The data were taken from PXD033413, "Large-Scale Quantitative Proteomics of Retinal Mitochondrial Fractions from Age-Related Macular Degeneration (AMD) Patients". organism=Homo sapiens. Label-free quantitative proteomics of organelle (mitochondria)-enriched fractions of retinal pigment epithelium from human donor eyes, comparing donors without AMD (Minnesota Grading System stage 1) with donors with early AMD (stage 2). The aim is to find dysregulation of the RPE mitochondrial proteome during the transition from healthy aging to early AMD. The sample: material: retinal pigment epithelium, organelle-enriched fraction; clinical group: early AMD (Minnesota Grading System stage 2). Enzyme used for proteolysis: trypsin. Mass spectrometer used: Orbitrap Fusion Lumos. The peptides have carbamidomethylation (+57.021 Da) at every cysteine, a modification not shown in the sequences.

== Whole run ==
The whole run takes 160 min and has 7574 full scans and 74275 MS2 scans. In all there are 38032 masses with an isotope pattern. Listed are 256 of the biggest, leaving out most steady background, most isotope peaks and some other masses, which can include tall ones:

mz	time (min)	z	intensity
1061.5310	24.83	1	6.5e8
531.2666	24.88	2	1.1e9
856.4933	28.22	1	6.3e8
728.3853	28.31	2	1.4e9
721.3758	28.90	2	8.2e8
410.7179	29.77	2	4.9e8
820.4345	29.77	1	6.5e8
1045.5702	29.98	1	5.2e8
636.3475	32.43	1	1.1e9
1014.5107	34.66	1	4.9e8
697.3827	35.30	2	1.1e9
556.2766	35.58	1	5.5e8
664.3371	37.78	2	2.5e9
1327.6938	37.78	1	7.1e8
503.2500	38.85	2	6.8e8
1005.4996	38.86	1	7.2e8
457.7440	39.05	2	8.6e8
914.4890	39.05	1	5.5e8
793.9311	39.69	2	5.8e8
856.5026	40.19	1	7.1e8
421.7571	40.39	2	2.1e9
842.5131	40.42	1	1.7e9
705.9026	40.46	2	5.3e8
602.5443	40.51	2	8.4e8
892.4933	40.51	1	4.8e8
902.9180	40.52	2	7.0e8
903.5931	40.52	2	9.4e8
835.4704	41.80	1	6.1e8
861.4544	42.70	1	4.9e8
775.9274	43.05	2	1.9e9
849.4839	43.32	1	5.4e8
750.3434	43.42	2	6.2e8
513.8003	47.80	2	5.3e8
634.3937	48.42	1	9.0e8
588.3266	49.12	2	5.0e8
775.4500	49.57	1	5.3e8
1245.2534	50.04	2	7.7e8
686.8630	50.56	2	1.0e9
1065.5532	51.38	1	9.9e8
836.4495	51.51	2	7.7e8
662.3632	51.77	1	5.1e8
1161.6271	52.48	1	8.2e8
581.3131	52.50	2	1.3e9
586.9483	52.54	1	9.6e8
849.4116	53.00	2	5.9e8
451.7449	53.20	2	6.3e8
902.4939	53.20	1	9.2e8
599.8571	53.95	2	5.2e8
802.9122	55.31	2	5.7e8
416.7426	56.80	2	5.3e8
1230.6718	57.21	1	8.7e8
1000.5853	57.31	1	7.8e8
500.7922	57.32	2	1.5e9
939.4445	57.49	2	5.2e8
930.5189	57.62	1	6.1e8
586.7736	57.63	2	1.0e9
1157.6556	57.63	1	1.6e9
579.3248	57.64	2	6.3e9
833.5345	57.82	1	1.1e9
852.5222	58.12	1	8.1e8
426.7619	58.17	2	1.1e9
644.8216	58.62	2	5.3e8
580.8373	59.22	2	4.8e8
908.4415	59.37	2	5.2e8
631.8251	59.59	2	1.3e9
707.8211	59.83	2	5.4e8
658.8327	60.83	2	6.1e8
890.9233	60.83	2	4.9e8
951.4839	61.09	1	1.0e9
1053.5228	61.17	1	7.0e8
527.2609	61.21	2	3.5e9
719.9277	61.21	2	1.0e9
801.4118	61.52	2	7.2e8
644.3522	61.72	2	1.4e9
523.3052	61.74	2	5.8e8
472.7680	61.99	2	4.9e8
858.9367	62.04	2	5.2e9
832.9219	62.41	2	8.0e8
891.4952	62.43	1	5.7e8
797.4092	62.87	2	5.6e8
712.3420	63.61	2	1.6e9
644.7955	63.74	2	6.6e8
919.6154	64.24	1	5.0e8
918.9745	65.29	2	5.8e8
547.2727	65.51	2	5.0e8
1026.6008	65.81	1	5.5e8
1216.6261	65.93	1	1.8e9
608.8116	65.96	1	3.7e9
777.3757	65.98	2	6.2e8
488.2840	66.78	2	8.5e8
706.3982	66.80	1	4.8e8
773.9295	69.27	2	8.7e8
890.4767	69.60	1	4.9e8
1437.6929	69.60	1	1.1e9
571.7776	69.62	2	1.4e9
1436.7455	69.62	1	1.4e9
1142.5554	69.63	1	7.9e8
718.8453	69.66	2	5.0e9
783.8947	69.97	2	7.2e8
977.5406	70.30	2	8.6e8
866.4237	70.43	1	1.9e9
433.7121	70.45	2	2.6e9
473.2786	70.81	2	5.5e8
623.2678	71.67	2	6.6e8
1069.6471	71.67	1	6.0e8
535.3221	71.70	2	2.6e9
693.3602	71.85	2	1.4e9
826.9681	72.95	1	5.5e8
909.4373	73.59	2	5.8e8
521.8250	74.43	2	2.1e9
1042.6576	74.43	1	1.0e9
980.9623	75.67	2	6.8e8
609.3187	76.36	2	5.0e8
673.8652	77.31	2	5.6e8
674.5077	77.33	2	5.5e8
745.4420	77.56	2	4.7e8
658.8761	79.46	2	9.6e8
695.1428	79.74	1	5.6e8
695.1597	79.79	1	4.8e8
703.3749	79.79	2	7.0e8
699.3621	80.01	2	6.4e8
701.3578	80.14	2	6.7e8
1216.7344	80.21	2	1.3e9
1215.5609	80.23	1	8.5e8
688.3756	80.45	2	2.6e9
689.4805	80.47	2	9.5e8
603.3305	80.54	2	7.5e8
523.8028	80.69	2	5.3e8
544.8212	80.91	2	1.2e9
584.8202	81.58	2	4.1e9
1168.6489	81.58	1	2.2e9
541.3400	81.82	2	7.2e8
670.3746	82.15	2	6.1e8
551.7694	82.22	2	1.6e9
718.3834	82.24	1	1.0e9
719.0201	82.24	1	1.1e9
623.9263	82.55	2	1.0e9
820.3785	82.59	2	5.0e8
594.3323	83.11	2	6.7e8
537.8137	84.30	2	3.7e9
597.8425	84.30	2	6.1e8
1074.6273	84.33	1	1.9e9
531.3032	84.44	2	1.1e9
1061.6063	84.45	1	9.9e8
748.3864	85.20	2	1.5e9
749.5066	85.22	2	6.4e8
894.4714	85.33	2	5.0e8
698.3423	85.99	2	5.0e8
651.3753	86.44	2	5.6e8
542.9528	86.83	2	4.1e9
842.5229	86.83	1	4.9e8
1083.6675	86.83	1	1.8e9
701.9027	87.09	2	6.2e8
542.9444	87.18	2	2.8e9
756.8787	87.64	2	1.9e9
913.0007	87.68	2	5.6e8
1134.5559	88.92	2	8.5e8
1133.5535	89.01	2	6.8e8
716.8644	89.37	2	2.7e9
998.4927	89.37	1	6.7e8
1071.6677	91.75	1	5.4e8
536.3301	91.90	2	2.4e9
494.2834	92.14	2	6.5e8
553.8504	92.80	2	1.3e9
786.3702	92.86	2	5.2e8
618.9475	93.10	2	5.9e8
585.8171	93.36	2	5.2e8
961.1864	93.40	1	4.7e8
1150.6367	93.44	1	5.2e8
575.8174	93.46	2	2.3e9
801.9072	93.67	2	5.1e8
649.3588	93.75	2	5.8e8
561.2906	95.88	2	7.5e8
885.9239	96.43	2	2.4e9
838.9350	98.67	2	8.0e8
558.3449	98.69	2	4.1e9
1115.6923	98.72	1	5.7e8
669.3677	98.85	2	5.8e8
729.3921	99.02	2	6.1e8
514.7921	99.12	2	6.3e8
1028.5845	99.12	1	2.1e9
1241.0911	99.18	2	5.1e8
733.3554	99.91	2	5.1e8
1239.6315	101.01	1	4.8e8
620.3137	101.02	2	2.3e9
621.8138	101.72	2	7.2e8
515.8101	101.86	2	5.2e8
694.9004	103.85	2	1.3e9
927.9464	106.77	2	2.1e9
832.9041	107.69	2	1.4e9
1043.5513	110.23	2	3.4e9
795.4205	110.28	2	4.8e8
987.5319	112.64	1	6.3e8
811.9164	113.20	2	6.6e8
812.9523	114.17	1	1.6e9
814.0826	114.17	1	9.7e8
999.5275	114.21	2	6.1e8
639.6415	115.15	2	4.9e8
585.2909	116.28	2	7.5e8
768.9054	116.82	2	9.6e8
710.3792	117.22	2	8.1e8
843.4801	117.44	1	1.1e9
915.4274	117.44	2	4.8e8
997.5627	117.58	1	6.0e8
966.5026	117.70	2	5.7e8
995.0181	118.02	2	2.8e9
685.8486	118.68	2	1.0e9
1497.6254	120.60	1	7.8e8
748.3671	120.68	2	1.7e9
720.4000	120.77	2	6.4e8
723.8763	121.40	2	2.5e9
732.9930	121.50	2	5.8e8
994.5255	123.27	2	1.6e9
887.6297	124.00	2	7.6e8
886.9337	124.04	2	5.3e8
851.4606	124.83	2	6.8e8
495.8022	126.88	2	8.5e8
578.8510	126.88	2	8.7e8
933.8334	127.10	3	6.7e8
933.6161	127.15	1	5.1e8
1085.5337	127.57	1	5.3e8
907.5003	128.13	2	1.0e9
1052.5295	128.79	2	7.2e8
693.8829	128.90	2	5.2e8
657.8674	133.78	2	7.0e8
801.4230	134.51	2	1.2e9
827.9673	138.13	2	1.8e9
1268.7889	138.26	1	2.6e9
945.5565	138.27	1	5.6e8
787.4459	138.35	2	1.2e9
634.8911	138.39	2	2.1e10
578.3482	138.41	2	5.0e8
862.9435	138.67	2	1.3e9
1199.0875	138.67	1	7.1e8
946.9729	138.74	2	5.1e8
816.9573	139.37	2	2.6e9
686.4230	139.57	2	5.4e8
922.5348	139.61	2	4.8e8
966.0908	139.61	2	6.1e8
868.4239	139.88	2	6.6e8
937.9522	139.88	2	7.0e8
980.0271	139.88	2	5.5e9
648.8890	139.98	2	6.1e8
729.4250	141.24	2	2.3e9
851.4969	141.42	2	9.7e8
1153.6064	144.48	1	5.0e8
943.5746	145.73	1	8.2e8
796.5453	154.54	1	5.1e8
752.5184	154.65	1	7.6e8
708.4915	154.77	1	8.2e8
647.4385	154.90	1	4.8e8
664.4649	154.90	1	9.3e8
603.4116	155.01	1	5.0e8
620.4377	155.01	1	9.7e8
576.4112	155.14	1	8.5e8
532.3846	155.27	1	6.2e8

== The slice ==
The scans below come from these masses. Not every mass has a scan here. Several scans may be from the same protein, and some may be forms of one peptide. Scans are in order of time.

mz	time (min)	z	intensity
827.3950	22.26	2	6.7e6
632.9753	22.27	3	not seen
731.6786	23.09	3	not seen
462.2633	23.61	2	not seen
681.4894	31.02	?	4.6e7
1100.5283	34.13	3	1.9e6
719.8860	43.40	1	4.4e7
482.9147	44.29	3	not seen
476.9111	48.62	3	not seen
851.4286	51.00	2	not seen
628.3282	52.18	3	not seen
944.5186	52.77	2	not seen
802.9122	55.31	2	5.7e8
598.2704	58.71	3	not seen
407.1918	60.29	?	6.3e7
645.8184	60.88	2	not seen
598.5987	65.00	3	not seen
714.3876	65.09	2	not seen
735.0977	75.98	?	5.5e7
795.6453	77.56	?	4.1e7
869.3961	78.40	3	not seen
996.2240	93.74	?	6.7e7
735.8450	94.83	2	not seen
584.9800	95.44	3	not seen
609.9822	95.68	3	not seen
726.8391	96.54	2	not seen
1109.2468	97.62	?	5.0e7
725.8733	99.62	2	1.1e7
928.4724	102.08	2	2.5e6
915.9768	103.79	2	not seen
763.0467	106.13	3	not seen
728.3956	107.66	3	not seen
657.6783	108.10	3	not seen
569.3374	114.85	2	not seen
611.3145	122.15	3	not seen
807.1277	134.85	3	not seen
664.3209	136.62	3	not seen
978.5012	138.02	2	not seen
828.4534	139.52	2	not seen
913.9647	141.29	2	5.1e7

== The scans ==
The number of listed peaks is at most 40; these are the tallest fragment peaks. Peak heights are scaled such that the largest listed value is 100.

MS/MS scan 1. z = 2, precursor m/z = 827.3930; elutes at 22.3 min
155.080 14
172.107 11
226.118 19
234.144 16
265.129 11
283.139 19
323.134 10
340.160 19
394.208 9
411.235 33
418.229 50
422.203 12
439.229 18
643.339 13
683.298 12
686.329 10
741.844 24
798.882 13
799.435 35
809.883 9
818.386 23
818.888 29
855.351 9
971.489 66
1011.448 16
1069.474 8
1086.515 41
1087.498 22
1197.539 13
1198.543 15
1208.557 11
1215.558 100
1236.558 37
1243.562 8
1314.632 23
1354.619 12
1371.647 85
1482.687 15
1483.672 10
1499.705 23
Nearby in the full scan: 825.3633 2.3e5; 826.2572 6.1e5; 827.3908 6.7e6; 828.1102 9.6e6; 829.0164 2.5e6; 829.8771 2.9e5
Fragment ions: y2 +SK at 234.144 | y4 +PS at 418.229 | y6 +PQ at 643.339 | y7 +R at 799.435 | y9 +GD at 971.489 | y10 +D at 1086.515 | y11 +E at 1215.558 | y12 +V at 1314.632 | y13 +G at 1371.647 | y13(2+) at 686.329 | y14 +Q at 1499.705 | y15(2+) +P at 798.882 | b2 +GP at 155.080 | b3 +Q at 283.139 | b4 +G at 340.160 | b5 +V at 439.229 | b7 +ED at 683.298 | b9 +GD at 855.351 | b10 +R at 1011.448 | b12 +PQ at 1236.558 | y11-H2O at 1197.539 | y13-NH3 at 1354.619 | y14-NH3 at 1482.687 | y14-NH3(2+) at 741.844 | b3-H2O at 265.129 | b4-NH3 at 323.134 | b5-NH3 at 422.203 | a5 at 411.235 | a12 at 1208.557 | precursor-H2O(2+) at 818.386 | int. PQ at 226.118 | precursor-H2O(2+) iso1 at 818.888 | y11-H2O iso1 at 1198.543
Possible sequences:
1. GPQGVEDGDRPQPSSK, almost certain, 99%

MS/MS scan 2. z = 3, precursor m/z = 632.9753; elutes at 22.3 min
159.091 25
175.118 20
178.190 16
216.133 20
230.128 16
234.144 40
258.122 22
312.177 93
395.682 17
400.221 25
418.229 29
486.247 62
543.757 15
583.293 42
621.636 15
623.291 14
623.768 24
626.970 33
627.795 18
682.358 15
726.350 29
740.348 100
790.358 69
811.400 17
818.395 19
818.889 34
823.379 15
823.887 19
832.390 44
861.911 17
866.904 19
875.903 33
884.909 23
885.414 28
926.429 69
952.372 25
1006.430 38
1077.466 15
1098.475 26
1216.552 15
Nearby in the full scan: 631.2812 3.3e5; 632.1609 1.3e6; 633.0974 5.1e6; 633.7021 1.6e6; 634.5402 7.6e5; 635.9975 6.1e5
Relative to scan 1, the neutral mass is about 243.13 Da heavier. The peaks in common include that scan's y2 and y4. Shifted by that mass: that scan's b4 to 583.293 (b6 here), b5 to 682.358 (b7 here), b7 to 926.429 (b9 here), b9 to 1098.475 (b11 here).
Fragment ions: y2 +SK at 234.144 | y4 +PS at 418.229 | y7(2+) +RPQ at 400.221 | y9(2+) +GD at 486.247 | y10(2+) +D at 543.757 | b6 at 583.293 | b7 +V at 682.358 | b8 +E at 811.400 | b9 +D at 926.429 | b11 +GD at 1098.475 | b12(2+) +R at 627.795 | b14(2+) +PQ at 740.348 | b16(2+) +PS at 832.390 | b17(2+) +S at 875.903 | y2-H2O at 216.133 | y15-NH3(2+) at 790.358 | y16-H2O(2+) at 818.395 | b16-H2O(2+) at 823.379 | b17-H2O(2+) at 866.904 | precursor-H2O(3+) at 626.970 | y16-H2O(2+) iso1 at 818.889 | b16-H2O(2+) iso1 at 823.887
Possible sequences:
1. SRGPQGVEDGDRPQPSSK, almost certain, 99%

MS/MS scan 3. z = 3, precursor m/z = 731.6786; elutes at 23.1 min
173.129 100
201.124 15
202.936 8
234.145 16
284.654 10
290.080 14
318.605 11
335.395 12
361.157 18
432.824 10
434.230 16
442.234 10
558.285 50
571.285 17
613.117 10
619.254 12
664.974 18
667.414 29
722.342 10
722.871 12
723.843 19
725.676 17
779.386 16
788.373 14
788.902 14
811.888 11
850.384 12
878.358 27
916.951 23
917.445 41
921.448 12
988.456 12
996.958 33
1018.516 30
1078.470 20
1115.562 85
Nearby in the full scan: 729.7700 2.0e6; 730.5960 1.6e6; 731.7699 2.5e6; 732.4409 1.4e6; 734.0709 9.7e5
Fragment ions: y2 +SK at 234.145 | y4 +AE at 434.230 | y5 +H at 571.285 | y7 +AH at 779.386 | y9 +AA at 921.448 | y10 +P at 1018.516 | y11 +P at 1115.562 | y11(2+) at 558.285 | y17(2+) at 916.951 | y18(2+) +C at 996.958 | y18(3+) at 664.974 | b2 +SL at 201.124 | b3 +C at 361.157 | b9 at 1078.470 | b15(2+) at 811.888 | y18-NH3(2+) at 988.456 | a2 at 173.129 | precursor-H2O(3+) at 725.676 | int. CE at 290.080 | y17(2+) iso1 at 917.445
Possible sequences:
1. SLCEQVSHHPPAAAHHAESK, highly likely, 90%

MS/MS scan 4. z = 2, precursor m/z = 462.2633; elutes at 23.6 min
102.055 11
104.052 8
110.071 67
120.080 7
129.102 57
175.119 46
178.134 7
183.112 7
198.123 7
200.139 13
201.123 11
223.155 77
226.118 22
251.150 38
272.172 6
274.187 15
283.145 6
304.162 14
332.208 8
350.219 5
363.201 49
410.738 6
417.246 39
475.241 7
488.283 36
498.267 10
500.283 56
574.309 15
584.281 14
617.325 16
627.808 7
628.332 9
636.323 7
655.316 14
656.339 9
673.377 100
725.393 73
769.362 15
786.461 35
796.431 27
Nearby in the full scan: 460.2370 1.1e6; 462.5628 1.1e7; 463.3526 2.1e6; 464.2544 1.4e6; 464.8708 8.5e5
Fragment ions: y1 +R at 175.119 | y3 +YH at 475.241 | y4 +V at 574.309 | y5 +V at 673.377 | y6 +I at 786.461 | b2 +HI at 251.150 | b3 +V at 350.219 | b3-H2O at 332.208 | a2 at 223.155 | immonium H at 110.071
Possible sequences:
1. HIVVYHR, almost certain, 99%

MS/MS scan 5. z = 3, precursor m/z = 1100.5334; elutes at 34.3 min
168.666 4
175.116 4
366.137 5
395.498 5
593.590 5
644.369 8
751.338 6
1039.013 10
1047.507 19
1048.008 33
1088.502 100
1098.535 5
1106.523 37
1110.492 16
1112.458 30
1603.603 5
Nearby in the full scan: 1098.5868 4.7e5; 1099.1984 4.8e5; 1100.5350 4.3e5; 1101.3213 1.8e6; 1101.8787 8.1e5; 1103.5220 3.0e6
Fragment ions: none made
Possible sequences: none found

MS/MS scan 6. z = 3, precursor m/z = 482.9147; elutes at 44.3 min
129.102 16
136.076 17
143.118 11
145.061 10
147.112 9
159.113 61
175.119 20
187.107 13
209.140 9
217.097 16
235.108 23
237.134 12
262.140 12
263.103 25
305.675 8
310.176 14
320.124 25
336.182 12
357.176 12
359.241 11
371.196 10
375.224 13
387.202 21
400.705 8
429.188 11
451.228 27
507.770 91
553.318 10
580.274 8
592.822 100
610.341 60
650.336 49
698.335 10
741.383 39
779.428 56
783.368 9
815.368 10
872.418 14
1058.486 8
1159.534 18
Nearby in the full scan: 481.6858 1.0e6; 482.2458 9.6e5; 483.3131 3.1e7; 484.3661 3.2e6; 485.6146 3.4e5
Fragment ions: y1 +R at 175.119 | y6(2+) at 336.182 | y7(2+) +E at 400.705 | y8(2+) +T at 451.228 | y9(2+) +L at 507.770 | y11(2+) +GI at 592.822 | y12(2+) +D at 650.336 | b2 +FD at 263.103 | b3 +G at 320.124 | y7-NH3 at 783.368 | a2 at 235.108
Possible sequences:
1. FDGILTEGEGPRR, almost certain, 99%
Probable co-eluting peptide: SGVYQHVTGEMMGGHAIR, charge 4, m/z 483.23; its peaks: b2 at 145.061 | y3 at 359.241 | y5 at 553.318 | y6 at 610.341 | y7 at 741.383 | y8 at 872.418 | b10 at 1058.486 | y11 at 1159.534

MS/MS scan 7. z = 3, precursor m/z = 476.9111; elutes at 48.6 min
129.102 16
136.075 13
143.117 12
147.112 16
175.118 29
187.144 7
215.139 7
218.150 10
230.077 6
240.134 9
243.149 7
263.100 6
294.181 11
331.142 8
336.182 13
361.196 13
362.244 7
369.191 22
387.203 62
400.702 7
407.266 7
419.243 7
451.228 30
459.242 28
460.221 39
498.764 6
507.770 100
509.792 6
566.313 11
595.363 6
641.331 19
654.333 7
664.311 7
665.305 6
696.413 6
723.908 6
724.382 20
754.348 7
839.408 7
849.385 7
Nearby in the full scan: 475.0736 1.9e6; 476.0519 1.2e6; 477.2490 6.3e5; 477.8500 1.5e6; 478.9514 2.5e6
Relative to scan 6, the neutral mass is about 18.01 Da lighter. Recurring here: that scan's y1, y6(2+), y7(2+), y8(2+) and y9(2+). Shifted by that mass, divided by the ion's charge: that scan's y12(2+) to 641.331.
Fragment ions: y1 +R at 175.118 | y4(2+) +GPR at 243.149 | y6(2+) +GE at 336.182 | y7(2+) +E at 400.702 | y8(2+) +T at 451.228 | y9(2+) +L at 507.770 | y12(2+) +D(-18.01)GI at 641.331 | y6-NH3 at 654.333 | y9-H2O(2+) at 498.764
Possible sequences:
1. FD(-18.01)GILTEGEGPRR, about even, 60%

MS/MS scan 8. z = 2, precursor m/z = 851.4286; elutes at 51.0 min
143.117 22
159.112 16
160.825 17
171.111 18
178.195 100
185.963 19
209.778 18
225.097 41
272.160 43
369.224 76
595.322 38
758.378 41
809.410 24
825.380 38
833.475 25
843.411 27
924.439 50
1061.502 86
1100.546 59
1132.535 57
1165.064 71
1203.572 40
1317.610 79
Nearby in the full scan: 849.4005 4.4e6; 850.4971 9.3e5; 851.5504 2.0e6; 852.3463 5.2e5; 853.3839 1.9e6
Fragment ions: y7 at 825.380 | y8 +V at 924.439 | y9 +H at 1061.502 | y10 +A at 1132.535 | y11 +A at 1203.572 | y12 +N at 1317.610 | b2 +GI at 171.111 | b3 +T at 272.160 | a2 at 143.117
Possible sequences:
1. GITINAAHVEYS(+27.99)TAAR, about even, 60%
2. GITINAAHVEYST(+27.99)AAR, less likely, 25%

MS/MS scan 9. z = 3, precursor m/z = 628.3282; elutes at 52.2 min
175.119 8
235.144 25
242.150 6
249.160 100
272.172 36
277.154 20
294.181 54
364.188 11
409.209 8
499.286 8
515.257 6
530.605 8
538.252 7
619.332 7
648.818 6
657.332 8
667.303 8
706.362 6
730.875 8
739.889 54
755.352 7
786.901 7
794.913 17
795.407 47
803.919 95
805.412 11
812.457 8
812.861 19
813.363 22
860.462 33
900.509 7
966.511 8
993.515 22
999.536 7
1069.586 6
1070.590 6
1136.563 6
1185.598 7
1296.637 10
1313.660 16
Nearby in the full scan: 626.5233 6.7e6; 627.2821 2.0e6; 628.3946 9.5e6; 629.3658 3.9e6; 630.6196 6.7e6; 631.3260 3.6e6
Fragment ions: y2 +FK at 294.181 | y3 +D at 409.209 | y4 +E at 538.252 | y9 at 1136.563 | y12(2+) +SVR at 739.889 | y13(2+) +Q at 803.919 | y14(2+) +L at 860.462 | b2 +YL at 277.154 | b13(2+) at 795.407 | y13-H2O(2+) at 794.913 | b9-H2O at 1070.590 | a2 at 249.160 | int. LQ at 242.150
Possible sequences:
1. YLQSVRPLMKEEDFK, almost certain, 99%

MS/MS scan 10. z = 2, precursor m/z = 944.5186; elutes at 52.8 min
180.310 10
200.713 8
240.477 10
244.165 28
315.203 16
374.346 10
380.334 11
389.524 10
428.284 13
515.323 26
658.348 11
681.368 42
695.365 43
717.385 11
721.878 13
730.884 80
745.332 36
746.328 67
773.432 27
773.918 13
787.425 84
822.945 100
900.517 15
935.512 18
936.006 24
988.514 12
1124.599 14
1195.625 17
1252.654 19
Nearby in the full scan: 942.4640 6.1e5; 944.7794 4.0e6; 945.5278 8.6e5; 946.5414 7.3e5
Fragment ions: y2 +PK at 244.165 | y3 +A at 315.203 | y4 +L at 428.284 | y10 at 988.514 | b6 at 787.425 | b7 +I at 900.517 | b9 +SH at 1124.599 | b10 +A at 1195.625 | b11 +G at 1252.654 | b12(2+) +H at 695.365 | b13(2+) +A at 730.884 | b15(2+) +LA at 822.945 | b13-H2O(2+) at 721.878 | precursor-H2O(2+) at 935.512 | precursor-NH3(2+) at 936.006
Possible sequences:
1. RFPVWTISHAGHALAPK, almost certain, 99%

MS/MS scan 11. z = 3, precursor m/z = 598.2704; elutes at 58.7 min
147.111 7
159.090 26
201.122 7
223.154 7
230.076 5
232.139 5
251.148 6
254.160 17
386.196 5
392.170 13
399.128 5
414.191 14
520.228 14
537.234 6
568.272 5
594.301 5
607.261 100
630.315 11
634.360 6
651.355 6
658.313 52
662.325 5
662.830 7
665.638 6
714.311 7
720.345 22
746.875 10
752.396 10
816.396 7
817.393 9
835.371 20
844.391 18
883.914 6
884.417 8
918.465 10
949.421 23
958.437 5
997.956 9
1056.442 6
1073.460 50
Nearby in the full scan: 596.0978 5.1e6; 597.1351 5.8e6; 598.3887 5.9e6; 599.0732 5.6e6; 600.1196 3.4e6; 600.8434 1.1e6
Fragment ions: y2 +GR at 232.139 | y3 +C at 392.170 | y4 +Q at 520.228 | y5 +S at 607.261 | y6 +I at 720.345 | y7 +D at 835.371 | y8 +N at 949.421 | b2 +RP at 254.160 | b3 +C at 414.191 | b5 +PF at 658.313 | b6 +W at 844.391 | b7 +N at 958.437 | b8 +D at 1073.460 | b8(2+) at 537.234 | b8-NH3 at 1056.442 | a3 at 386.196 | a5 at 630.315 | a6 at 816.396 | int. IS at 201.122 | int. ND at 230.076 | immonium W at 159.090
Possible sequences:
1. RPCPFWNDISQCGR, almost certain, 99%

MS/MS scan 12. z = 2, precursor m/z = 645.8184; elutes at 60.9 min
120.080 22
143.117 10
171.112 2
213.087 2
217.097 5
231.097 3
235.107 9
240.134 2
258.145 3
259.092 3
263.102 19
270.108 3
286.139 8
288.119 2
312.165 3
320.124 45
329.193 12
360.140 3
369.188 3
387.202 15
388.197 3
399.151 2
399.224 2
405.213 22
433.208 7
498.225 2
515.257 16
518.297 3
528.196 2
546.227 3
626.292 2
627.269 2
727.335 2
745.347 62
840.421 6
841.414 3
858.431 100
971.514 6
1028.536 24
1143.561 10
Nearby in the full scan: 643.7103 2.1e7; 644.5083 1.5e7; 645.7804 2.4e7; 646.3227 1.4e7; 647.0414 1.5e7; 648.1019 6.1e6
Fragment ions: y3 +GPR at 329.193 | y5 +GE at 515.257 | y7 +TE at 745.347 | y8 +L at 858.431 | y9 +I at 971.514 | y10 +G at 1028.536 | y11 +D at 1143.561 | b2 +FD at 263.102 | b3 +G at 320.124 | b4 +I at 433.208 | y3-NH3 at 312.165 | y5-NH3 at 498.225 | y6-H2O at 626.292 | y6-NH3 at 627.269 | y7-H2O at 727.335 | y8-H2O at 840.421 | a2 at 235.107 | a4 at 405.213 | int. GI-CO at 143.117 | int. GI at 171.112 | int. TE-H2O at 213.087 | int. TE at 231.097 | int. TEG-H2O at 270.108 | int. DGI at 286.139 | int. TEG at 288.119 | int. DGIL at 399.224 | immonium F at 120.080
Possible sequences:
1. FDGILTEGEGPR, almost certain, 99%

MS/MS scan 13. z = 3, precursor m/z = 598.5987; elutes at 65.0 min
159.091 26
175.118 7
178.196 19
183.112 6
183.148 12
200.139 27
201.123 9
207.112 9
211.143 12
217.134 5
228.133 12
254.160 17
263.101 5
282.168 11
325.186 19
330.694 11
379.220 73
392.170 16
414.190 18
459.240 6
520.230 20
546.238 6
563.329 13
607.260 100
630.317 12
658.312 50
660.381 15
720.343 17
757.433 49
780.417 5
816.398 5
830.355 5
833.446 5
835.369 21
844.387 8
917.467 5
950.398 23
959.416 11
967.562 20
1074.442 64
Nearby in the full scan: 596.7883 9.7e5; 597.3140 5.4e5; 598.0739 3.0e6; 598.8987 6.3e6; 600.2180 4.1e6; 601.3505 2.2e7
Compared with scan 11, the neutral mass is about 0.98 Da heavier. Shared peaks include that scan's b3, b5, b6, y3, y4, y5, y6 and y7. Moved by the same mass: scan 11's b7 to 959.416, b8 to 1074.442, y8 to 950.398.
Fragment ions: y1 +R at 175.118 | y3 +CG at 392.170 | y4 +Q at 520.230 | y5 +S at 607.260 | y6 +I at 720.343 | y7 +D at 835.369 | y8 +N(+0.98) at 950.398 | b2 +RP at 254.160 | b3 +C at 414.190 | b5 +PF at 658.312 | b6 +W at 844.387 | b7 +N(+0.98) at 959.416 | b8 +D at 1074.442 | a5 at 630.317 | a6 at 816.398 | int. IS-H2O at 183.112 | int. IS at 201.123 | immonium W at 159.091
Possible sequences:
1. RPCPFWN(+0.98)DISQCGR, almost certain, 99%

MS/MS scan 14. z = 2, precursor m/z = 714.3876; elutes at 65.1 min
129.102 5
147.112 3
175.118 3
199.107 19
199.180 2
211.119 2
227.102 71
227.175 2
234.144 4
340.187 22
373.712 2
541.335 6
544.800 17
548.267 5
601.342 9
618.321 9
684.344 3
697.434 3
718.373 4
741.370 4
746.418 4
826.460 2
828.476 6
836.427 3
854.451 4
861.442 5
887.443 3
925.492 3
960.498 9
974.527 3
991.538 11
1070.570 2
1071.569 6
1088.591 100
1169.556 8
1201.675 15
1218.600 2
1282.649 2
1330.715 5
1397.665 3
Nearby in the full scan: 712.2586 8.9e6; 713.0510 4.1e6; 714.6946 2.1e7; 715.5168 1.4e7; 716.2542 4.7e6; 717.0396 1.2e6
Fragment ions: y1 +K at 147.112 | y2 +S at 234.144 | y5 +PPL at 541.335 | y6 +R at 697.434 | y7 +M at 828.476 | y8 +Y at 991.538 | y9 +P at 1088.591 | y9(2+) at 544.800 | y10 +L at 1201.675 | y10(2+) at 601.342 | y11 +E at 1330.715 | b2 +PE at 227.102 | b3 +L at 340.187 | b7 at 887.443 | y1-H2O at 129.102 | y9-NH3 at 1071.569 | a2 at 199.107 | int. PYMR at 548.267
Possible sequences:
1. PELPYMRPPLSK, almost certain, 99%

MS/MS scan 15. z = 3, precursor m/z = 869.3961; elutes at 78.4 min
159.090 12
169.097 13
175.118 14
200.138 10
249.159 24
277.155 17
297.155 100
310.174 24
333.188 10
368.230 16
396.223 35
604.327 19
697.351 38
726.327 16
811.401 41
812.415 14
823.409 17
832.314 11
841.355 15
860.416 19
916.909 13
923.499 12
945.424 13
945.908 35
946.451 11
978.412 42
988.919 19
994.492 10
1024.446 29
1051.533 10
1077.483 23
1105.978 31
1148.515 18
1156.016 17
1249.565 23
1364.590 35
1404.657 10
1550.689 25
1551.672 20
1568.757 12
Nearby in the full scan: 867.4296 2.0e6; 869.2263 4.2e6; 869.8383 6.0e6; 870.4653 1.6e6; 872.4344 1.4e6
Fragment ions: y2 +YK at 310.174 | y6 at 726.327 | y7 +D at 841.355 | y8 +H at 978.412 | y9 +V at 1077.483 | y10 +A at 1148.515 | y11 +T at 1249.565 | y12 +D at 1364.590 | y13 +W at 1550.689 | y16(2+) +PNA at 916.909 | y17(2+) +G at 945.424 | y18(2+) +S at 988.919 | y19(2+) +A at 1024.446 | y20(2+) +Y at 1105.978 | b2 +PA at 169.097 | b3 +Q at 297.155 | b4 +V at 396.223 | a4 at 368.230 | immonium W at 159.090
Possible sequences:
1. PAQVYASGPNAWDTAVHDASEEYK, almost certain, 99%

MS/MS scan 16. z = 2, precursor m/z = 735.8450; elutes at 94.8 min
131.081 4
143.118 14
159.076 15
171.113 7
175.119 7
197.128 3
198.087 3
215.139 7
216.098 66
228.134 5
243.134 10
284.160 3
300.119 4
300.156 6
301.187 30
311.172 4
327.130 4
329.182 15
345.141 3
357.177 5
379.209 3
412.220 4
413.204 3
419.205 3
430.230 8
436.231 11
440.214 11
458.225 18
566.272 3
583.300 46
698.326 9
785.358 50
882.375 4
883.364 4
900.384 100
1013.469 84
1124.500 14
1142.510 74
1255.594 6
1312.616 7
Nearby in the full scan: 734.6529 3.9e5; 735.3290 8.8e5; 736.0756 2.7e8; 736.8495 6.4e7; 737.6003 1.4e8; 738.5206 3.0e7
Fragment ions: y1 +R at 175.119 | y3 +GF at 379.209 | y4 +G at 436.231 | y5 +F at 583.300 | y6 +D at 698.326 | y7 +S at 785.358 | y8 +D at 900.384 | y9 +I at 1013.469 | y10 +E at 1142.510 | y11 +L at 1255.594 | y12 +G at 1312.616 | b2 +TG at 159.076 | b3 +G at 216.098 | b4 +L at 329.182 | b5 +E at 458.225 | y4-NH3 at 419.205 | y5-NH3 at 566.272 | y8-H2O at 882.375 | y8-NH3 at 883.364 | y10-H2O at 1124.500 | b3-H2O at 198.087 | b4-H2O at 311.172 | b5-H2O at 440.214 | a2 at 131.081 | a4 at 301.187 | a5 at 430.230 | int. GL-CO at 143.118 | int. GL at 171.113 | int. LE-CO at 215.139 | int. GGL at 228.134 | int. LE at 243.134 | int. GLE at 300.156 | int. GGLE at 357.177
Possible sequences:
1. TGGLEIDSDFGGFR, almost certain, 99%

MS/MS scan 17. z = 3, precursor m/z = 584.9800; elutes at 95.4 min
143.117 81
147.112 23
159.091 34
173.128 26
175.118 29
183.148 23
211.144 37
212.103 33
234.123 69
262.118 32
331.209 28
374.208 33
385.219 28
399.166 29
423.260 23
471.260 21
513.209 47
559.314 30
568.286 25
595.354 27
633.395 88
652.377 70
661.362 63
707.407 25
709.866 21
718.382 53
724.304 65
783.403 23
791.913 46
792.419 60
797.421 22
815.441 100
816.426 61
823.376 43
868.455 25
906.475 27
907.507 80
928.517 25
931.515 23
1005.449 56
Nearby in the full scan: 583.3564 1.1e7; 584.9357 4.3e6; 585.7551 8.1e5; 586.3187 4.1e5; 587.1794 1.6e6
Fragment ions: y1 +R at 175.118 | y3 +GV at 331.209 | y8 at 931.515 | y10(2+) +SV at 559.314 | y12(2+) +GF at 661.362 | y13(2+) +N at 718.382 | y14(2+) +F at 791.913 | y13-NH3(2+) at 709.866 | y14-NH3(2+) at 783.403 | a2 at 143.117 | y14(2+) iso1 at 792.419
Possible sequences:
1. GIFNGFSVTLK(+14.02)EDGVR, less likely, 30%

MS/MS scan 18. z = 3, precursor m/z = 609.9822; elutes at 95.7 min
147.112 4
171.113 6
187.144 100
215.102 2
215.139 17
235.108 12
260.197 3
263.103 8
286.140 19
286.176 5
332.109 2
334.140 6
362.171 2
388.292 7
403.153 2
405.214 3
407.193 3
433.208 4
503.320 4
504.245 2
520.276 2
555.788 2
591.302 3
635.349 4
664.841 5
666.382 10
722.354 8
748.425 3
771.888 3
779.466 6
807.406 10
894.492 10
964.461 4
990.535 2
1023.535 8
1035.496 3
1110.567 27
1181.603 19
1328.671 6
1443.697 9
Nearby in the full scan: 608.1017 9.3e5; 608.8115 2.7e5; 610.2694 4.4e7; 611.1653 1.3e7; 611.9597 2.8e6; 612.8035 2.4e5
Fragment ions: y1 +K at 147.112 | y2 +I at 260.197 | y3 +K at 388.292 | y4 +D at 503.320 | y5 +Y at 666.382 | y6 +I at 779.466 | y7 +D at 894.492 | y8 +E at 1023.535 | y9 +S at 1110.567 | y9(2+) at 555.788 | y10 +A at 1181.603 | y10(2+) at 591.302 | y11 +F at 1328.671 | y11(2+) at 664.841 | y12 +D at 1443.697 | y12(2+) at 722.354 | y13(2+) +V at 771.888 | y14(2+) +A at 807.406 | b2 +TI at 215.139 | b3 +A at 286.176 | a2 at 187.144 | int. AV at 171.113 | int. VD at 215.102 | int. DF-CO at 235.108 | int. DF at 263.103 | int. AVD at 286.140 | int. SED at 332.109 | int. DFA at 334.140 | int. VDF at 362.171 | int. YDK at 407.193 | int. AVDF at 433.208 | int. IYDK at 520.276
Possible sequences:
1. TIAVDFASEDIYDKIK, almost certain, 99%

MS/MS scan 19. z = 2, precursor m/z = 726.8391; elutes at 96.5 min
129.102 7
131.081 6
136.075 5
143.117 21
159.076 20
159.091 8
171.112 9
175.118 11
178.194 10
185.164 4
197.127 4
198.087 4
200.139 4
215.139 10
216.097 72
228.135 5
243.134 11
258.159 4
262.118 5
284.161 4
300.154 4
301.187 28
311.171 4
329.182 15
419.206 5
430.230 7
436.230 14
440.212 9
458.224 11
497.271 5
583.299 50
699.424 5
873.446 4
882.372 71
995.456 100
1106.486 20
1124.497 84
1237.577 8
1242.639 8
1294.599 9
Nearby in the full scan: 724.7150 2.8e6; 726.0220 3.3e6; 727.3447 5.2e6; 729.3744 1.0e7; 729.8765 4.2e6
Fragment ions: y1 +R at 175.118 | y4 +GGF at 436.230 | y5 +F at 583.299 | y8 +DSD(-18.01) at 882.372 | y9 +I at 995.456 | y10 +E at 1124.497 | y11 +L at 1237.577 | y12 +G at 1294.599 | b2 +TG at 159.076 | b3 +G at 216.097 | b4 +L at 329.182 | b5 +E at 458.224 | y4-NH3 at 419.206 | y10-H2O at 1106.486 | b3-H2O at 198.087 | b4-H2O at 311.171 | b5-H2O at 440.212 | a2 at 131.081 | a4 at 301.187 | a5 at 430.230 | int. GL-CO at 143.117 | int. GL at 171.112 | int. LE-CO at 215.139 | int. GGL at 228.135 | int. LE at 243.134 | int. FGG at 262.118 | int. GLE at 300.154
Possible sequences:
1. TGGLEIDSD(-18.01)FGGFR, about even, 40%
2. TGGLEID(-18.01)SDFGGFR, less likely, 35%
3. TGGLEIDS(-18.01)DFGGFR, less likely, 10%

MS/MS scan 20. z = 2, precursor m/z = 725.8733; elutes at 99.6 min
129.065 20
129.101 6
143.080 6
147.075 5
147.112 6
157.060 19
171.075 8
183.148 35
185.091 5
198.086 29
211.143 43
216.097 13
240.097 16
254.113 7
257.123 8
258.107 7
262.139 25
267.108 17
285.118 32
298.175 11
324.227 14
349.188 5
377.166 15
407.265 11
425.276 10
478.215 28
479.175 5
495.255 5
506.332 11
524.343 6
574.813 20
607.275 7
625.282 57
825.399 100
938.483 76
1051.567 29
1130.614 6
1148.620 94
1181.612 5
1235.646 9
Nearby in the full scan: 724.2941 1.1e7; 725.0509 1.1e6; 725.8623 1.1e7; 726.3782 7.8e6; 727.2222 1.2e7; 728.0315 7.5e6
Fragment ions: y1 +K at 147.112 | y2 +D at 262.139 | y3 +D at 377.166 | y4 +T at 478.215 | y5 +F at 625.282 | y7 +TV at 825.399 | y8 +I at 938.483 | y9 +L at 1051.567 | y10 +P at 1148.620 | y10(2+) at 574.813 | y11 +S at 1235.646 | b2 +GA at 129.065 | b3 +S at 216.097 | y1-H2O at 129.101 | y5-H2O at 607.275 | y10-H2O at 1130.614 | b3-H2O at 198.086 | b4-H2O at 285.118 | b6-H2O at 495.255 | int. PL-CO at 183.148 | int. SP at 185.091 | int. PL at 211.143 | int. SPL at 298.175 | int. PLI at 324.227 | int. PLIT at 425.276 | int. FTDD at 479.175 | int. PLITV at 524.343
Possible sequences:
1. GASSPLITVFTDDK, almost certain, 99%

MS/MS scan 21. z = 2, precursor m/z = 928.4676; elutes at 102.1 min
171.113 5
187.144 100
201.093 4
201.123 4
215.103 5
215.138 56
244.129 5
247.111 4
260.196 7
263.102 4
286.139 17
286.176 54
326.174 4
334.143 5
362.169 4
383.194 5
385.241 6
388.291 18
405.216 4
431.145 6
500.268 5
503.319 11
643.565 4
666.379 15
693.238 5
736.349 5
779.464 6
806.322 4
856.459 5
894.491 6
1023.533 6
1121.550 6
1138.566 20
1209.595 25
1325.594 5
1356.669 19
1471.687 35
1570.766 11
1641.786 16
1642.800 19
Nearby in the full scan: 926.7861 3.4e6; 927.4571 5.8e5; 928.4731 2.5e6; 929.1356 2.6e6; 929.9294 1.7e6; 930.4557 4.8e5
Compared with scan 18, the neutral mass is about 28.00 Da heavier. Recurring here: that scan's b3, y2, y3, y4, y5, y6, y7 and y8. Shifted by that mass, divided by the ion's charge: scan 18's y9 to 1138.566, y10 to 1209.595, y11 to 1356.669, y12 to 1471.687, y12(2+) to 736.349.
Fragment ions: y2 +IK at 260.196 | y3 +K at 388.291 | y4 +D at 503.319 | y5 +Y at 666.379 | y6 +I at 779.464 | y7 +D at 894.491 | y8 +E at 1023.533 | y9 +S(+27.99) at 1138.566 | y10 +A at 1209.595 | y11 +F at 1356.669 | y12 +D at 1471.687 | y12(2+) at 736.349 | y13 +V at 1570.766 | y14 +A at 1641.786 | b2 +TI at 215.138 | b3 +A at 286.176 | b4 +V at 385.241 | b5 +D at 500.268 | a2 at 187.144 | int. AV at 171.113 | int. VD at 215.103 | int. DK at 244.129 | int. DF at 263.102 | int. AVD at 286.139 | int. VDF at 362.169 | y14 iso1 at 1642.800
Possible sequences:
1. TIAVDFAS(+27.99)EDIYDKIK, highly likely, 90%

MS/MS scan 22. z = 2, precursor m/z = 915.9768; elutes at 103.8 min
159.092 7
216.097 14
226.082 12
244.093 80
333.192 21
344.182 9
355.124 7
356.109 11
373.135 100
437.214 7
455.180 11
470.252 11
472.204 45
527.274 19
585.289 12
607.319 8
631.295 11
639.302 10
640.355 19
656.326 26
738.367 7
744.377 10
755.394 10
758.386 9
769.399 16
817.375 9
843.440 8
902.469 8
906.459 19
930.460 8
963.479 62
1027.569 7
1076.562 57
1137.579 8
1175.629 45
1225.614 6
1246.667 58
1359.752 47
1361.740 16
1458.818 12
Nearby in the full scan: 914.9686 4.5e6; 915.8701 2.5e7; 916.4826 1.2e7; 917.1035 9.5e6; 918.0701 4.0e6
Fragment ions: y2 +WK at 333.192 | y3 +H at 470.252 | y4 +G at 527.274 | y5 +L at 640.355 | y6 +E at 769.399 | y7 +H at 906.459 | y8 +G at 963.479 | y9 +L at 1076.562 | y10 +V at 1175.629 | y11 +A at 1246.667 | y12 +L at 1359.752 | y13 +V at 1458.818 | b2 +NE at 244.093 | b3 +E at 373.135 | b4 +V at 472.204 | b5 +L at 585.289 | b6 +A at 656.326 | b7 +V at 755.394 | b2-H2O at 226.082 | b3-H2O at 355.124 | b3-NH3 at 356.109 | b4-NH3 at 455.180 | b6-NH3 at 639.302 | b7-NH3 at 738.367 | a2 at 216.097 | int. LGHE at 437.214 | immonium W at 159.092
Possible sequences:
1. NEEVLAVLGHELGHWK, almost certain, 99%

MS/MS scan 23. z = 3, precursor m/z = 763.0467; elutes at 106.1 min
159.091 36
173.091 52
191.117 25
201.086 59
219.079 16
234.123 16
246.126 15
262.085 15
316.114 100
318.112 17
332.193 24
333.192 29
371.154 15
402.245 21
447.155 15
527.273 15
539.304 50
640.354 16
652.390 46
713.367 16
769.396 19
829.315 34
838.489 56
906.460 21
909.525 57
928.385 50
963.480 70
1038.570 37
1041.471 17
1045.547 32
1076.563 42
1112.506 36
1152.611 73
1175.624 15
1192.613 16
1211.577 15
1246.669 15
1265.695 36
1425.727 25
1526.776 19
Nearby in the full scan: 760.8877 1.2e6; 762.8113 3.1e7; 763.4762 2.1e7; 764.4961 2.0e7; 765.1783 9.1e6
Against scan 22, the neutral mass is about 456.18 Da heavier. The peaks in common include that scan's y4, y5, y6, y7, y8, y9, y10 and y11. Shifted by that mass: scan 22's b3 to 829.315 (b7 here), b4 to 928.385 (b8 here), b5 to 1041.471 (b9 here), b6 to 1112.506 (b10 here), b7 to 1211.577 (b11 here).
Fragment ions: y2 +WK at 333.192 | y4 +GH at 527.273 | y5 +L at 640.354 | y6 +E at 769.396 | y7 +H at 906.460 | y8 +G at 963.480 | y9 +L at 1076.563 | y10 +V at 1175.624 | y11 +A at 1246.669 | b7 at 829.315 | b8 +V at 928.385 | b9 +L at 1041.471 | b10 +A at 1112.506 | b11 +V at 1211.577 | immonium W at 159.091
Possible sequences:
1. (-17.03)-QGCKNEEVLAVLGHELGHWK, almost certain, 99%

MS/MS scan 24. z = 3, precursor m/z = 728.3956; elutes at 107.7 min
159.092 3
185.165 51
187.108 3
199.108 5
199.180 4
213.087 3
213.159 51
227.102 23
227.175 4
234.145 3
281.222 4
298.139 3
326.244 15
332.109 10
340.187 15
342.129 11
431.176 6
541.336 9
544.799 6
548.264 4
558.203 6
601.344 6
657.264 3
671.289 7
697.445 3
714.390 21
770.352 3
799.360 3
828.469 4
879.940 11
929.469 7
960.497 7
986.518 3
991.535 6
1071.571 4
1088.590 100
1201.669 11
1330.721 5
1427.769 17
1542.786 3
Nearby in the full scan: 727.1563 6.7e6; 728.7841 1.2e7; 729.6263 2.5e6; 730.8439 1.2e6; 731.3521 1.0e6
Against scan 14, the neutral mass is about 755.40 Da heavier. The peaks in common include scan 14's y6, y7, y8, y9, y9(2+), y10, y10(2+) and y11.
Fragment ions: y2 +SK at 234.145 | y5 +PPL at 541.336 | y6 +R at 697.445 | y7 +M at 828.469 | y8 +Y at 991.535 | y9 +P at 1088.590 | y9(2+) at 544.799 | y10 +L at 1201.669 | y10(2+) at 601.344 | y11 +E at 1330.721 | y12 +P at 1427.769 | y12(2+) at 714.390 | y13 +D at 1542.786 | y15(2+) +SE at 879.940 | y16(2+) +V at 929.469 | b2 +VL at 213.159 | b3 +I at 326.244 | y9-NH3 at 1071.571 | a2 at 185.165 | int. VS at 187.108 | int. PE-CO at 199.108 | int. LI-CO at 199.180 | int. DP at 213.087 | int. PE at 227.102 | int. LI at 227.175 | int. SED at 332.109 | int. PEL at 340.187 | int. EDP at 342.129 | int. VSED at 431.176 | int. PYMR at 548.264
Possible sequences:
1. VLIVSEDPELPYMRPPLSK, almost certain, 99%

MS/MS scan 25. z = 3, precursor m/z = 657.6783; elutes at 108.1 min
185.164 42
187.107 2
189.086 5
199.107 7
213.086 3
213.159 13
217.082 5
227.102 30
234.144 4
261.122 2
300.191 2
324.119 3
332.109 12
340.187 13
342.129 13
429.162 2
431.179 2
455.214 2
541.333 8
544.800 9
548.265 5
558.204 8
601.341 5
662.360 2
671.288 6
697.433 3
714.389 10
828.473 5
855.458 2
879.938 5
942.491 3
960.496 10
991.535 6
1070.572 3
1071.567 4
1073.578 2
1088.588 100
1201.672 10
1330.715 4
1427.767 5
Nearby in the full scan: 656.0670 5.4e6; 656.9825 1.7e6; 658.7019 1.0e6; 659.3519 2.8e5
Against scan 24, the neutral mass is about 212.15 Da lighter. Recurring here: that scan's y9, y9(2+), y10, y10(2+), y11, y12, y12(2+) and y15(2+).
Fragment ions: y2 +SK at 234.144 | y5 +PPL at 541.333 | y6 +R at 697.433 | y7 +M at 828.473 | y8 +Y at 991.535 | y9 +P at 1088.588 | y9(2+) at 544.800 | y10 +L at 1201.672 | y10(2+) at 601.341 | y11 +E at 1330.715 | y12 +P at 1427.767 | y12(2+) at 714.389 | y15(2+) +SED at 879.938 | b2 +IV at 213.159 | b3 +S at 300.191 | y9-H2O at 1070.572 | y9-NH3 at 1071.567 | a2 at 185.164 | int. VS at 187.107 | int. SE-CO at 189.086 | int. PE-CO at 199.107 | int. DP at 213.086 | int. SE at 217.082 | int. PE at 227.102 | int. PY at 261.122 | int. EDP-H2O at 324.119 | int. SED at 332.109 | int. PEL at 340.187 | int. EDP at 342.129 | int. SEDP at 429.162 | int. VSED at 431.179 | int. DPEL at 455.214 | int. PYMR at 548.265
Possible sequences:
1. IVSEDPELPYMRPPLSK, almost certain, 99%

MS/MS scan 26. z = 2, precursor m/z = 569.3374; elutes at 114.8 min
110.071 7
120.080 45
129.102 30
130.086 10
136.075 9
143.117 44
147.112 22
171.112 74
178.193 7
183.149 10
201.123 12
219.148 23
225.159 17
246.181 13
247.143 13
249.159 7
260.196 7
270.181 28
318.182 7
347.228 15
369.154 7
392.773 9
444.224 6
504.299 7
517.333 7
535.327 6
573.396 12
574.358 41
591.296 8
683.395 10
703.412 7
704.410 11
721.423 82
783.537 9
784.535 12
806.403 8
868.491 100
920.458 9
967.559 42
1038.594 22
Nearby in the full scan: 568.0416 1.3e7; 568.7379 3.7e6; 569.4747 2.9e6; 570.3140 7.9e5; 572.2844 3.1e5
Fragment ions: y1 +K at 147.112 | y2 +I at 260.196 | y3 +S at 347.228 | y5 +GL at 517.333 | y6 +G at 574.358 | y7 +F at 721.423 | y8 +F at 868.491 | y9 +V at 967.559 | y10 +A at 1038.594 | b2 +VA at 171.112 | b3 +V at 270.181 | y1-H2O at 129.102 | y1-NH3 at 130.086 | y7-H2O at 703.412 | a2 at 143.117 | int. LS at 201.123 | int. VF-CO at 219.148 | int. VF at 247.143 | int. AVF at 318.182 | immonium F at 120.080
Possible sequences:
1. VAVFFGGLSIK, almost certain, 99%

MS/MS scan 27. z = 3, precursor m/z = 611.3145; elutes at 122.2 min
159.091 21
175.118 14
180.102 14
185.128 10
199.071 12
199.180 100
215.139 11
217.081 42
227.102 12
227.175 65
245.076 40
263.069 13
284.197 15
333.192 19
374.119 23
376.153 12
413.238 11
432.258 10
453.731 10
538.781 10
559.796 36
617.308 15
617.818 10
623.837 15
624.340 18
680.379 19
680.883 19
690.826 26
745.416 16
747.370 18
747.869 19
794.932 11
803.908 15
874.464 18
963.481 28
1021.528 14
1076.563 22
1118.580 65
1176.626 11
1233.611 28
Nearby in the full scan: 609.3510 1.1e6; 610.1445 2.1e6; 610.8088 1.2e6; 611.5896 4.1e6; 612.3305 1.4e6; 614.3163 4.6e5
Against scan 22, the neutral mass is about 0.98 Da heavier. Shared peaks include scan 22's y2, y8 and y9. Shifted by that mass: scan 22's b2 to 245.076, b3 to 374.119.
Fragment ions: y2 +WK at 333.192 | y7(2+) at 453.731 | y8 +G at 963.481 | y9 +L at 1076.563 | y9(2+) at 538.781 | y11(2+) +AV at 623.837 | y12(2+) +L at 680.379 | b2 +N(+0.98)E at 245.076 | b3 +E at 374.119 | a2 at 217.081 | int. VLA at 284.197 | int. EVLA at 413.238 | immonium W at 159.091 | y11(2+) iso1 at 624.340 | y12(2+) iso1 at 680.883
Possible sequences:
1. N(+0.98)EEVLAVLGHELGHWK, highly likely, 95%

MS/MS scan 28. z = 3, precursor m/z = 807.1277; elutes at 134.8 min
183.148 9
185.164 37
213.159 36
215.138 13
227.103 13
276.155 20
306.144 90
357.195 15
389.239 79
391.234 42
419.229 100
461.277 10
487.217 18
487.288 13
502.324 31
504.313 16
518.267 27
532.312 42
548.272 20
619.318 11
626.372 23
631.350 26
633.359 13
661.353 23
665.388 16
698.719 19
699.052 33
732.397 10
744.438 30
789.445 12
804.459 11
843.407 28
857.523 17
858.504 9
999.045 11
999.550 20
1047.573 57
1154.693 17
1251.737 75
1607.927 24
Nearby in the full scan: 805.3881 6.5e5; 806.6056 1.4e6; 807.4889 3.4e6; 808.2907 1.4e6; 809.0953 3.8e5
Fragment ions: y5 at 518.267 | y6 +L at 631.350 | y7 +L at 744.438 | y8 +I at 857.523 | y11 +PSI at 1154.693 | y12 +P at 1251.737 | y12(2+) at 626.372 | y15 +PMK at 1607.927 | y15(2+) at 804.459 | y18(2+) +PEY at 999.045 | y19(2+) +P at 1047.573 | y19(3+) at 698.719 | b2 +IV at 213.159 | a2 at 185.164 | int. PMK at 357.195 | int. PPEY at 487.217 | y19(3+) iso1 at 699.052 | y18(2+) iso1 at 999.550
Possible sequences:
1. IVLPPEYPMKPPSIILLTANGR, highly likely, 90%

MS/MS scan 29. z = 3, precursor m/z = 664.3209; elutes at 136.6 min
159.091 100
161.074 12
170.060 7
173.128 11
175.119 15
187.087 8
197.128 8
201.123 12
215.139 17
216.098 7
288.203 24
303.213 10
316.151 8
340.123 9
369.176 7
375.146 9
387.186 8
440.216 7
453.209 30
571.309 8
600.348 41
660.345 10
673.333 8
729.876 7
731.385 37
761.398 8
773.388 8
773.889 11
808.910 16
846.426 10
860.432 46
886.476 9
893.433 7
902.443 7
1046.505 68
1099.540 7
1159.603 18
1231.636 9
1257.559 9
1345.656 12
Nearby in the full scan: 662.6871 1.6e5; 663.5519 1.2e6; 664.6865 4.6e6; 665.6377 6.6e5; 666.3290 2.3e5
Fragment ions: y1 +R at 175.119 | y2 +K at 303.213 | y5 +PAE at 600.348 | y6 +M at 731.385 | y7 +E at 860.432 | y8 +W at 1046.505 | y9 +L at 1159.603 | y11 +DA at 1345.656 | y11(2+) at 673.333 | y12(2+) +L at 729.876 | y13(2+) +S at 773.388 | y14(2+) +A at 808.910 | b3 +GMW at 375.146 | y15-NH3(2+) at 893.433 | a2 at 161.074 | int. SL-CO at 173.128 | int. SL at 201.123 | int. SLD at 316.151 | int. ASLD at 387.186 | immonium W at 159.091 | y13(2+) iso1 at 773.889
Possible sequences:
1. GMWASLDALWEMPAEKR, almost certain, 99%

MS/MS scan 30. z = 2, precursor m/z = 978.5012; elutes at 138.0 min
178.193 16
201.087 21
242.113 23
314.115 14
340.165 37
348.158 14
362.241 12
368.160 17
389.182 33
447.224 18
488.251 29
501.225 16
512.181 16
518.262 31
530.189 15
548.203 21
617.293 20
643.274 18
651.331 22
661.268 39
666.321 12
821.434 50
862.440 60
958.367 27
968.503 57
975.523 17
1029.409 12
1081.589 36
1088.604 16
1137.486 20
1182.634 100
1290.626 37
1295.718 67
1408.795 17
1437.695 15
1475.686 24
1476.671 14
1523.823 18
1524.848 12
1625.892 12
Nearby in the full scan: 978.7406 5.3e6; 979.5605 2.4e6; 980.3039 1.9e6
Fragment ions: y3 +SKK at 362.241 | y6 +SSN(+0.98) at 651.331 | y8 +GL at 821.434 | y9 +F at 968.503 | y10 +L at 1081.589 | y11 +T at 1182.634 | y12 +I at 1295.718 | y13 +I at 1408.795 | y14 +D at 1523.823 | b2 +EA at 201.087 | b5 +MTD at 548.203 | b3-H2O at 314.115 | b5-H2O at 530.189 | b6-H2O at 643.274
Possible sequences:
1. EAMTDIITLFGLSSN(+0.98)SKK, highly likely, 90%

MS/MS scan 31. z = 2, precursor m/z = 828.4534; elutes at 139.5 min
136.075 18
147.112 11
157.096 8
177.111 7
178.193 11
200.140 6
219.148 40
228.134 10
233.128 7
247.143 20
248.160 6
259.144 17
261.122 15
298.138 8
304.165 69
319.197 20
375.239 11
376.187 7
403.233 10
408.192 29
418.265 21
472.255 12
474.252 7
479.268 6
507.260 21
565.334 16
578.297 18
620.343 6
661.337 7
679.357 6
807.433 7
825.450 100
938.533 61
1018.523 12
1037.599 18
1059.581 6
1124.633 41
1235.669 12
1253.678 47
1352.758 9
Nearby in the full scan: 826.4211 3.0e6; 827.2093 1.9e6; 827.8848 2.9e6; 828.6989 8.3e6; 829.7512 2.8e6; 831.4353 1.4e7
Fragment ions: y1 +K at 147.112 | y2 +T at 248.160 | y3 +A at 319.197 | y4 +V at 418.265 | y5 +F at 565.334 | y7 +PY at 825.450 | y8 +L at 938.533 | y9 +V at 1037.599 | y10 +S at 1124.633 | y11 +Q(+0.98) at 1253.678 | b2 +GV at 157.096 | b3 +F at 304.165 | b4 +V at 403.233 | y7-H2O at 807.433 | y11-H2O at 1235.669 | a4 at 375.239 | int. VF-CO at 219.148 | int. PY-CO at 233.128 | int. VF at 247.143 | int. PY at 261.122 | int. FVQ(+0.98) at 376.187 | int. PYF at 408.192 | int. PYFV at 507.260 | int. PYFVA at 578.297 | immonium Y at 136.075
Possible sequences:
1. GVFVQ(+0.98)SVLPYFVATK, almost certain, 99%

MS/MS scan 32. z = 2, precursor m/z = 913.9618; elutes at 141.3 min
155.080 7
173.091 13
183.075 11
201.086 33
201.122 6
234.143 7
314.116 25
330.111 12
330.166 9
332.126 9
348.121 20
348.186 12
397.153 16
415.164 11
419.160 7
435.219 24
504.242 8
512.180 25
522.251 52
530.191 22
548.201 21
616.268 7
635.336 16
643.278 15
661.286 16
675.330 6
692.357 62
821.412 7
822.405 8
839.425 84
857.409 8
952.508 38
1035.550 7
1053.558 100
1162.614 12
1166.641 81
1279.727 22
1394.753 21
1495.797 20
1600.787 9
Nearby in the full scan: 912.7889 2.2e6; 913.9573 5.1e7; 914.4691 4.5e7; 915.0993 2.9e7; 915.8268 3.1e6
Compared with scan 30, this peptide measures about 129.08 Da lighter. Recurring here: that scan's b2 and b5. Moved by the same mass: that scan's y6 to 522.251 (y5 here), y8 to 692.357 (y7 here), y9 to 839.425 (y8 here), y10 to 952.508 (y9 here), y11 to 1053.558 (y10 here).
Fragment ions: y2 +SK at 234.143 | y3 +N at 348.186 | y4 +S at 435.219 | y5 +S at 522.251 | y6 +L at 635.336 | y7 +G at 692.357 | y8 +F at 839.425 | y9 +L at 952.508 | y10 +T at 1053.558 | y11 +I at 1166.641 | y12 +I at 1279.727 | y13 +D at 1394.753 | y14 +T at 1495.797 | b2 +EA at 201.086 | b3 +M at 332.126 | b5 +TD at 548.201 | b6 +I at 661.286 | y5-H2O at 504.242 | y7-NH3 at 675.330 | y8-H2O at 821.412 | y8-NH3 at 822.405 | y10-H2O at 1035.550 | b2-H2O at 183.075 | b3-H2O at 314.116 | b4-H2O at 415.164 | b5-H2O at 530.191 | b6-H2O at 643.278 | b8-H2O at 857.409 | a2 at 173.091 | int. LS at 201.122 | int. MTD-H2O at 330.111 | int. TDI at 330.166 | int. MTD at 348.121 | int. AMTD at 419.160
Possible sequences:
1. EAMTDIITLFGLSSNSK, almost certain, 99%

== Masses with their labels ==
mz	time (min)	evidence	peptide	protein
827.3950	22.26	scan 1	GPQGVEDGDRPQPSSK	MMAB
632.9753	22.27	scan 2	SRGPQGVEDGDRPQPSSK	MMAB
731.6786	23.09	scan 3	SLCEQVSHHPPAAAHHAESK	OSBP
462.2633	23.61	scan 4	HIVVYHR	CPT1A
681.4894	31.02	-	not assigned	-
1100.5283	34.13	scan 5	not assigned	-
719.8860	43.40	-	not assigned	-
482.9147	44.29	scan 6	FDGILTEGEGPRR	ERO1A
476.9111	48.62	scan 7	FD(-18.01)GILTEGEGPRR (uncertain)	ERO1A, if the peptide is right
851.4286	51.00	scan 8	GITINAAHVEYS(+27.99)TAAR (site uncertain)	TUFM
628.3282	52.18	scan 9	YLQSVRPLMKEEDFK	CPT1A
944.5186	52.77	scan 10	RFPVWTISHAGHALAPK	LDAH
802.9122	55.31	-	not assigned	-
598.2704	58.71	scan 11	RPCPFWNDISQCGR	ERO1A
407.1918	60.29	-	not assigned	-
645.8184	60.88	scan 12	FDGILTEGEGPR	ERO1A
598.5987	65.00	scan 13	RPCPFWN(+0.98)DISQCGR	ERO1A
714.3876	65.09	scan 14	PELPYMRPPLSK	AIFM1
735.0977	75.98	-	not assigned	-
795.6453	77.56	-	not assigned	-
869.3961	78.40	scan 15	PAQVYASGPNAWDTAVHDASEEYK	TMEM222
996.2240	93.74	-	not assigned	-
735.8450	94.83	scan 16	TGGLEIDSDFGGFR	AIFM1
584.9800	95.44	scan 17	GIFNGFSVTLK(+14.02)EDGVR (only a guess)	SLC25A3, if the peptide is right
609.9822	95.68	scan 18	TIAVDFASEDIYDKIK	HSD17B12
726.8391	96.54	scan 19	TGGLEIDSD(-18.01)FGGFR (site uncertain)	AIFM1
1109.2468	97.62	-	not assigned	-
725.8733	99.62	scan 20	GASSPLITVFTDDK	NOMO2 (or a close relative)
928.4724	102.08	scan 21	TIAVDFAS(+27.99)EDIYDKIK	HSD17B12
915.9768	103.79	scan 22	NEEVLAVLGHELGHWK	ZMPSTE24
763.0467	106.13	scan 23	(-17.03)-QGCKNEEVLAVLGHELGHWK	ZMPSTE24
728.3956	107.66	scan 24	VLIVSEDPELPYMRPPLSK	AIFM1
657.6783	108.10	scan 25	IVSEDPELPYMRPPLSK	AIFM1
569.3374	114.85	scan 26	VAVFFGGLSIK	DDX39B
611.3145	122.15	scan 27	N(+0.98)EEVLAVLGHELGHWK	ZMPSTE24
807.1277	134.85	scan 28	IVLPPEYPMKPPSIILLTANGR	UBE2J1
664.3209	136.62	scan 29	GMWASLDALWEMPAEKR	ZMPSTE24
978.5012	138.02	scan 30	EAMTDIITLFGLSSN(+0.98)SKK	CPT1A
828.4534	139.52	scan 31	GVFVQ(+0.98)SVLPYFVATK	HSD17B12
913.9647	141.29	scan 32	EAMTDIITLFGLSSNSK	CPT1A

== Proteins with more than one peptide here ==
- Scans 1 and 2: 2 peptides of Corrinoid adenosyltransferase MMAB (MMAB, Q96EY8). These scans cover residues 34-51 of its 250 residues.
- Scans 4, 9, 30 and 32: 4 peptides of Carnitine O-palmitoyltransferase 1, liver isoform (CPT1A, P50416). These scans cover residues 186-200, 333-339 and 756-773 of its 773 residues.
- Scans 6, 11, 12 and 13: 3 peptides of ERO1-like protein alpha (ERO1A, Q96HE7). These scans cover residues 83-96 and 288-300 of its 468 residues. Scan 7 may belong here too.
- Scans 14, 16, 19, 24 and 25: 4 peptides of Apoptosis-inducing factor 1, mitochondrial (AIFM1, O95831). These scans cover residues 159-177 and 409-422 of its 613 residues.
- Scans 18, 21 and 31: 2 peptides of Very-long-chain 3-oxoacyl-CoA reductase (HSD17B12, Q53GQ0). These scans cover residues 104-119 and 224-238 of its 312 residues.
- Scans 22, 23, 27 and 29: 3 peptides of CAAX prenyl protease 1 homolog (ZMPSTE24, O75844). These scans cover residues 2-18 and 322-341 of its 475 residues.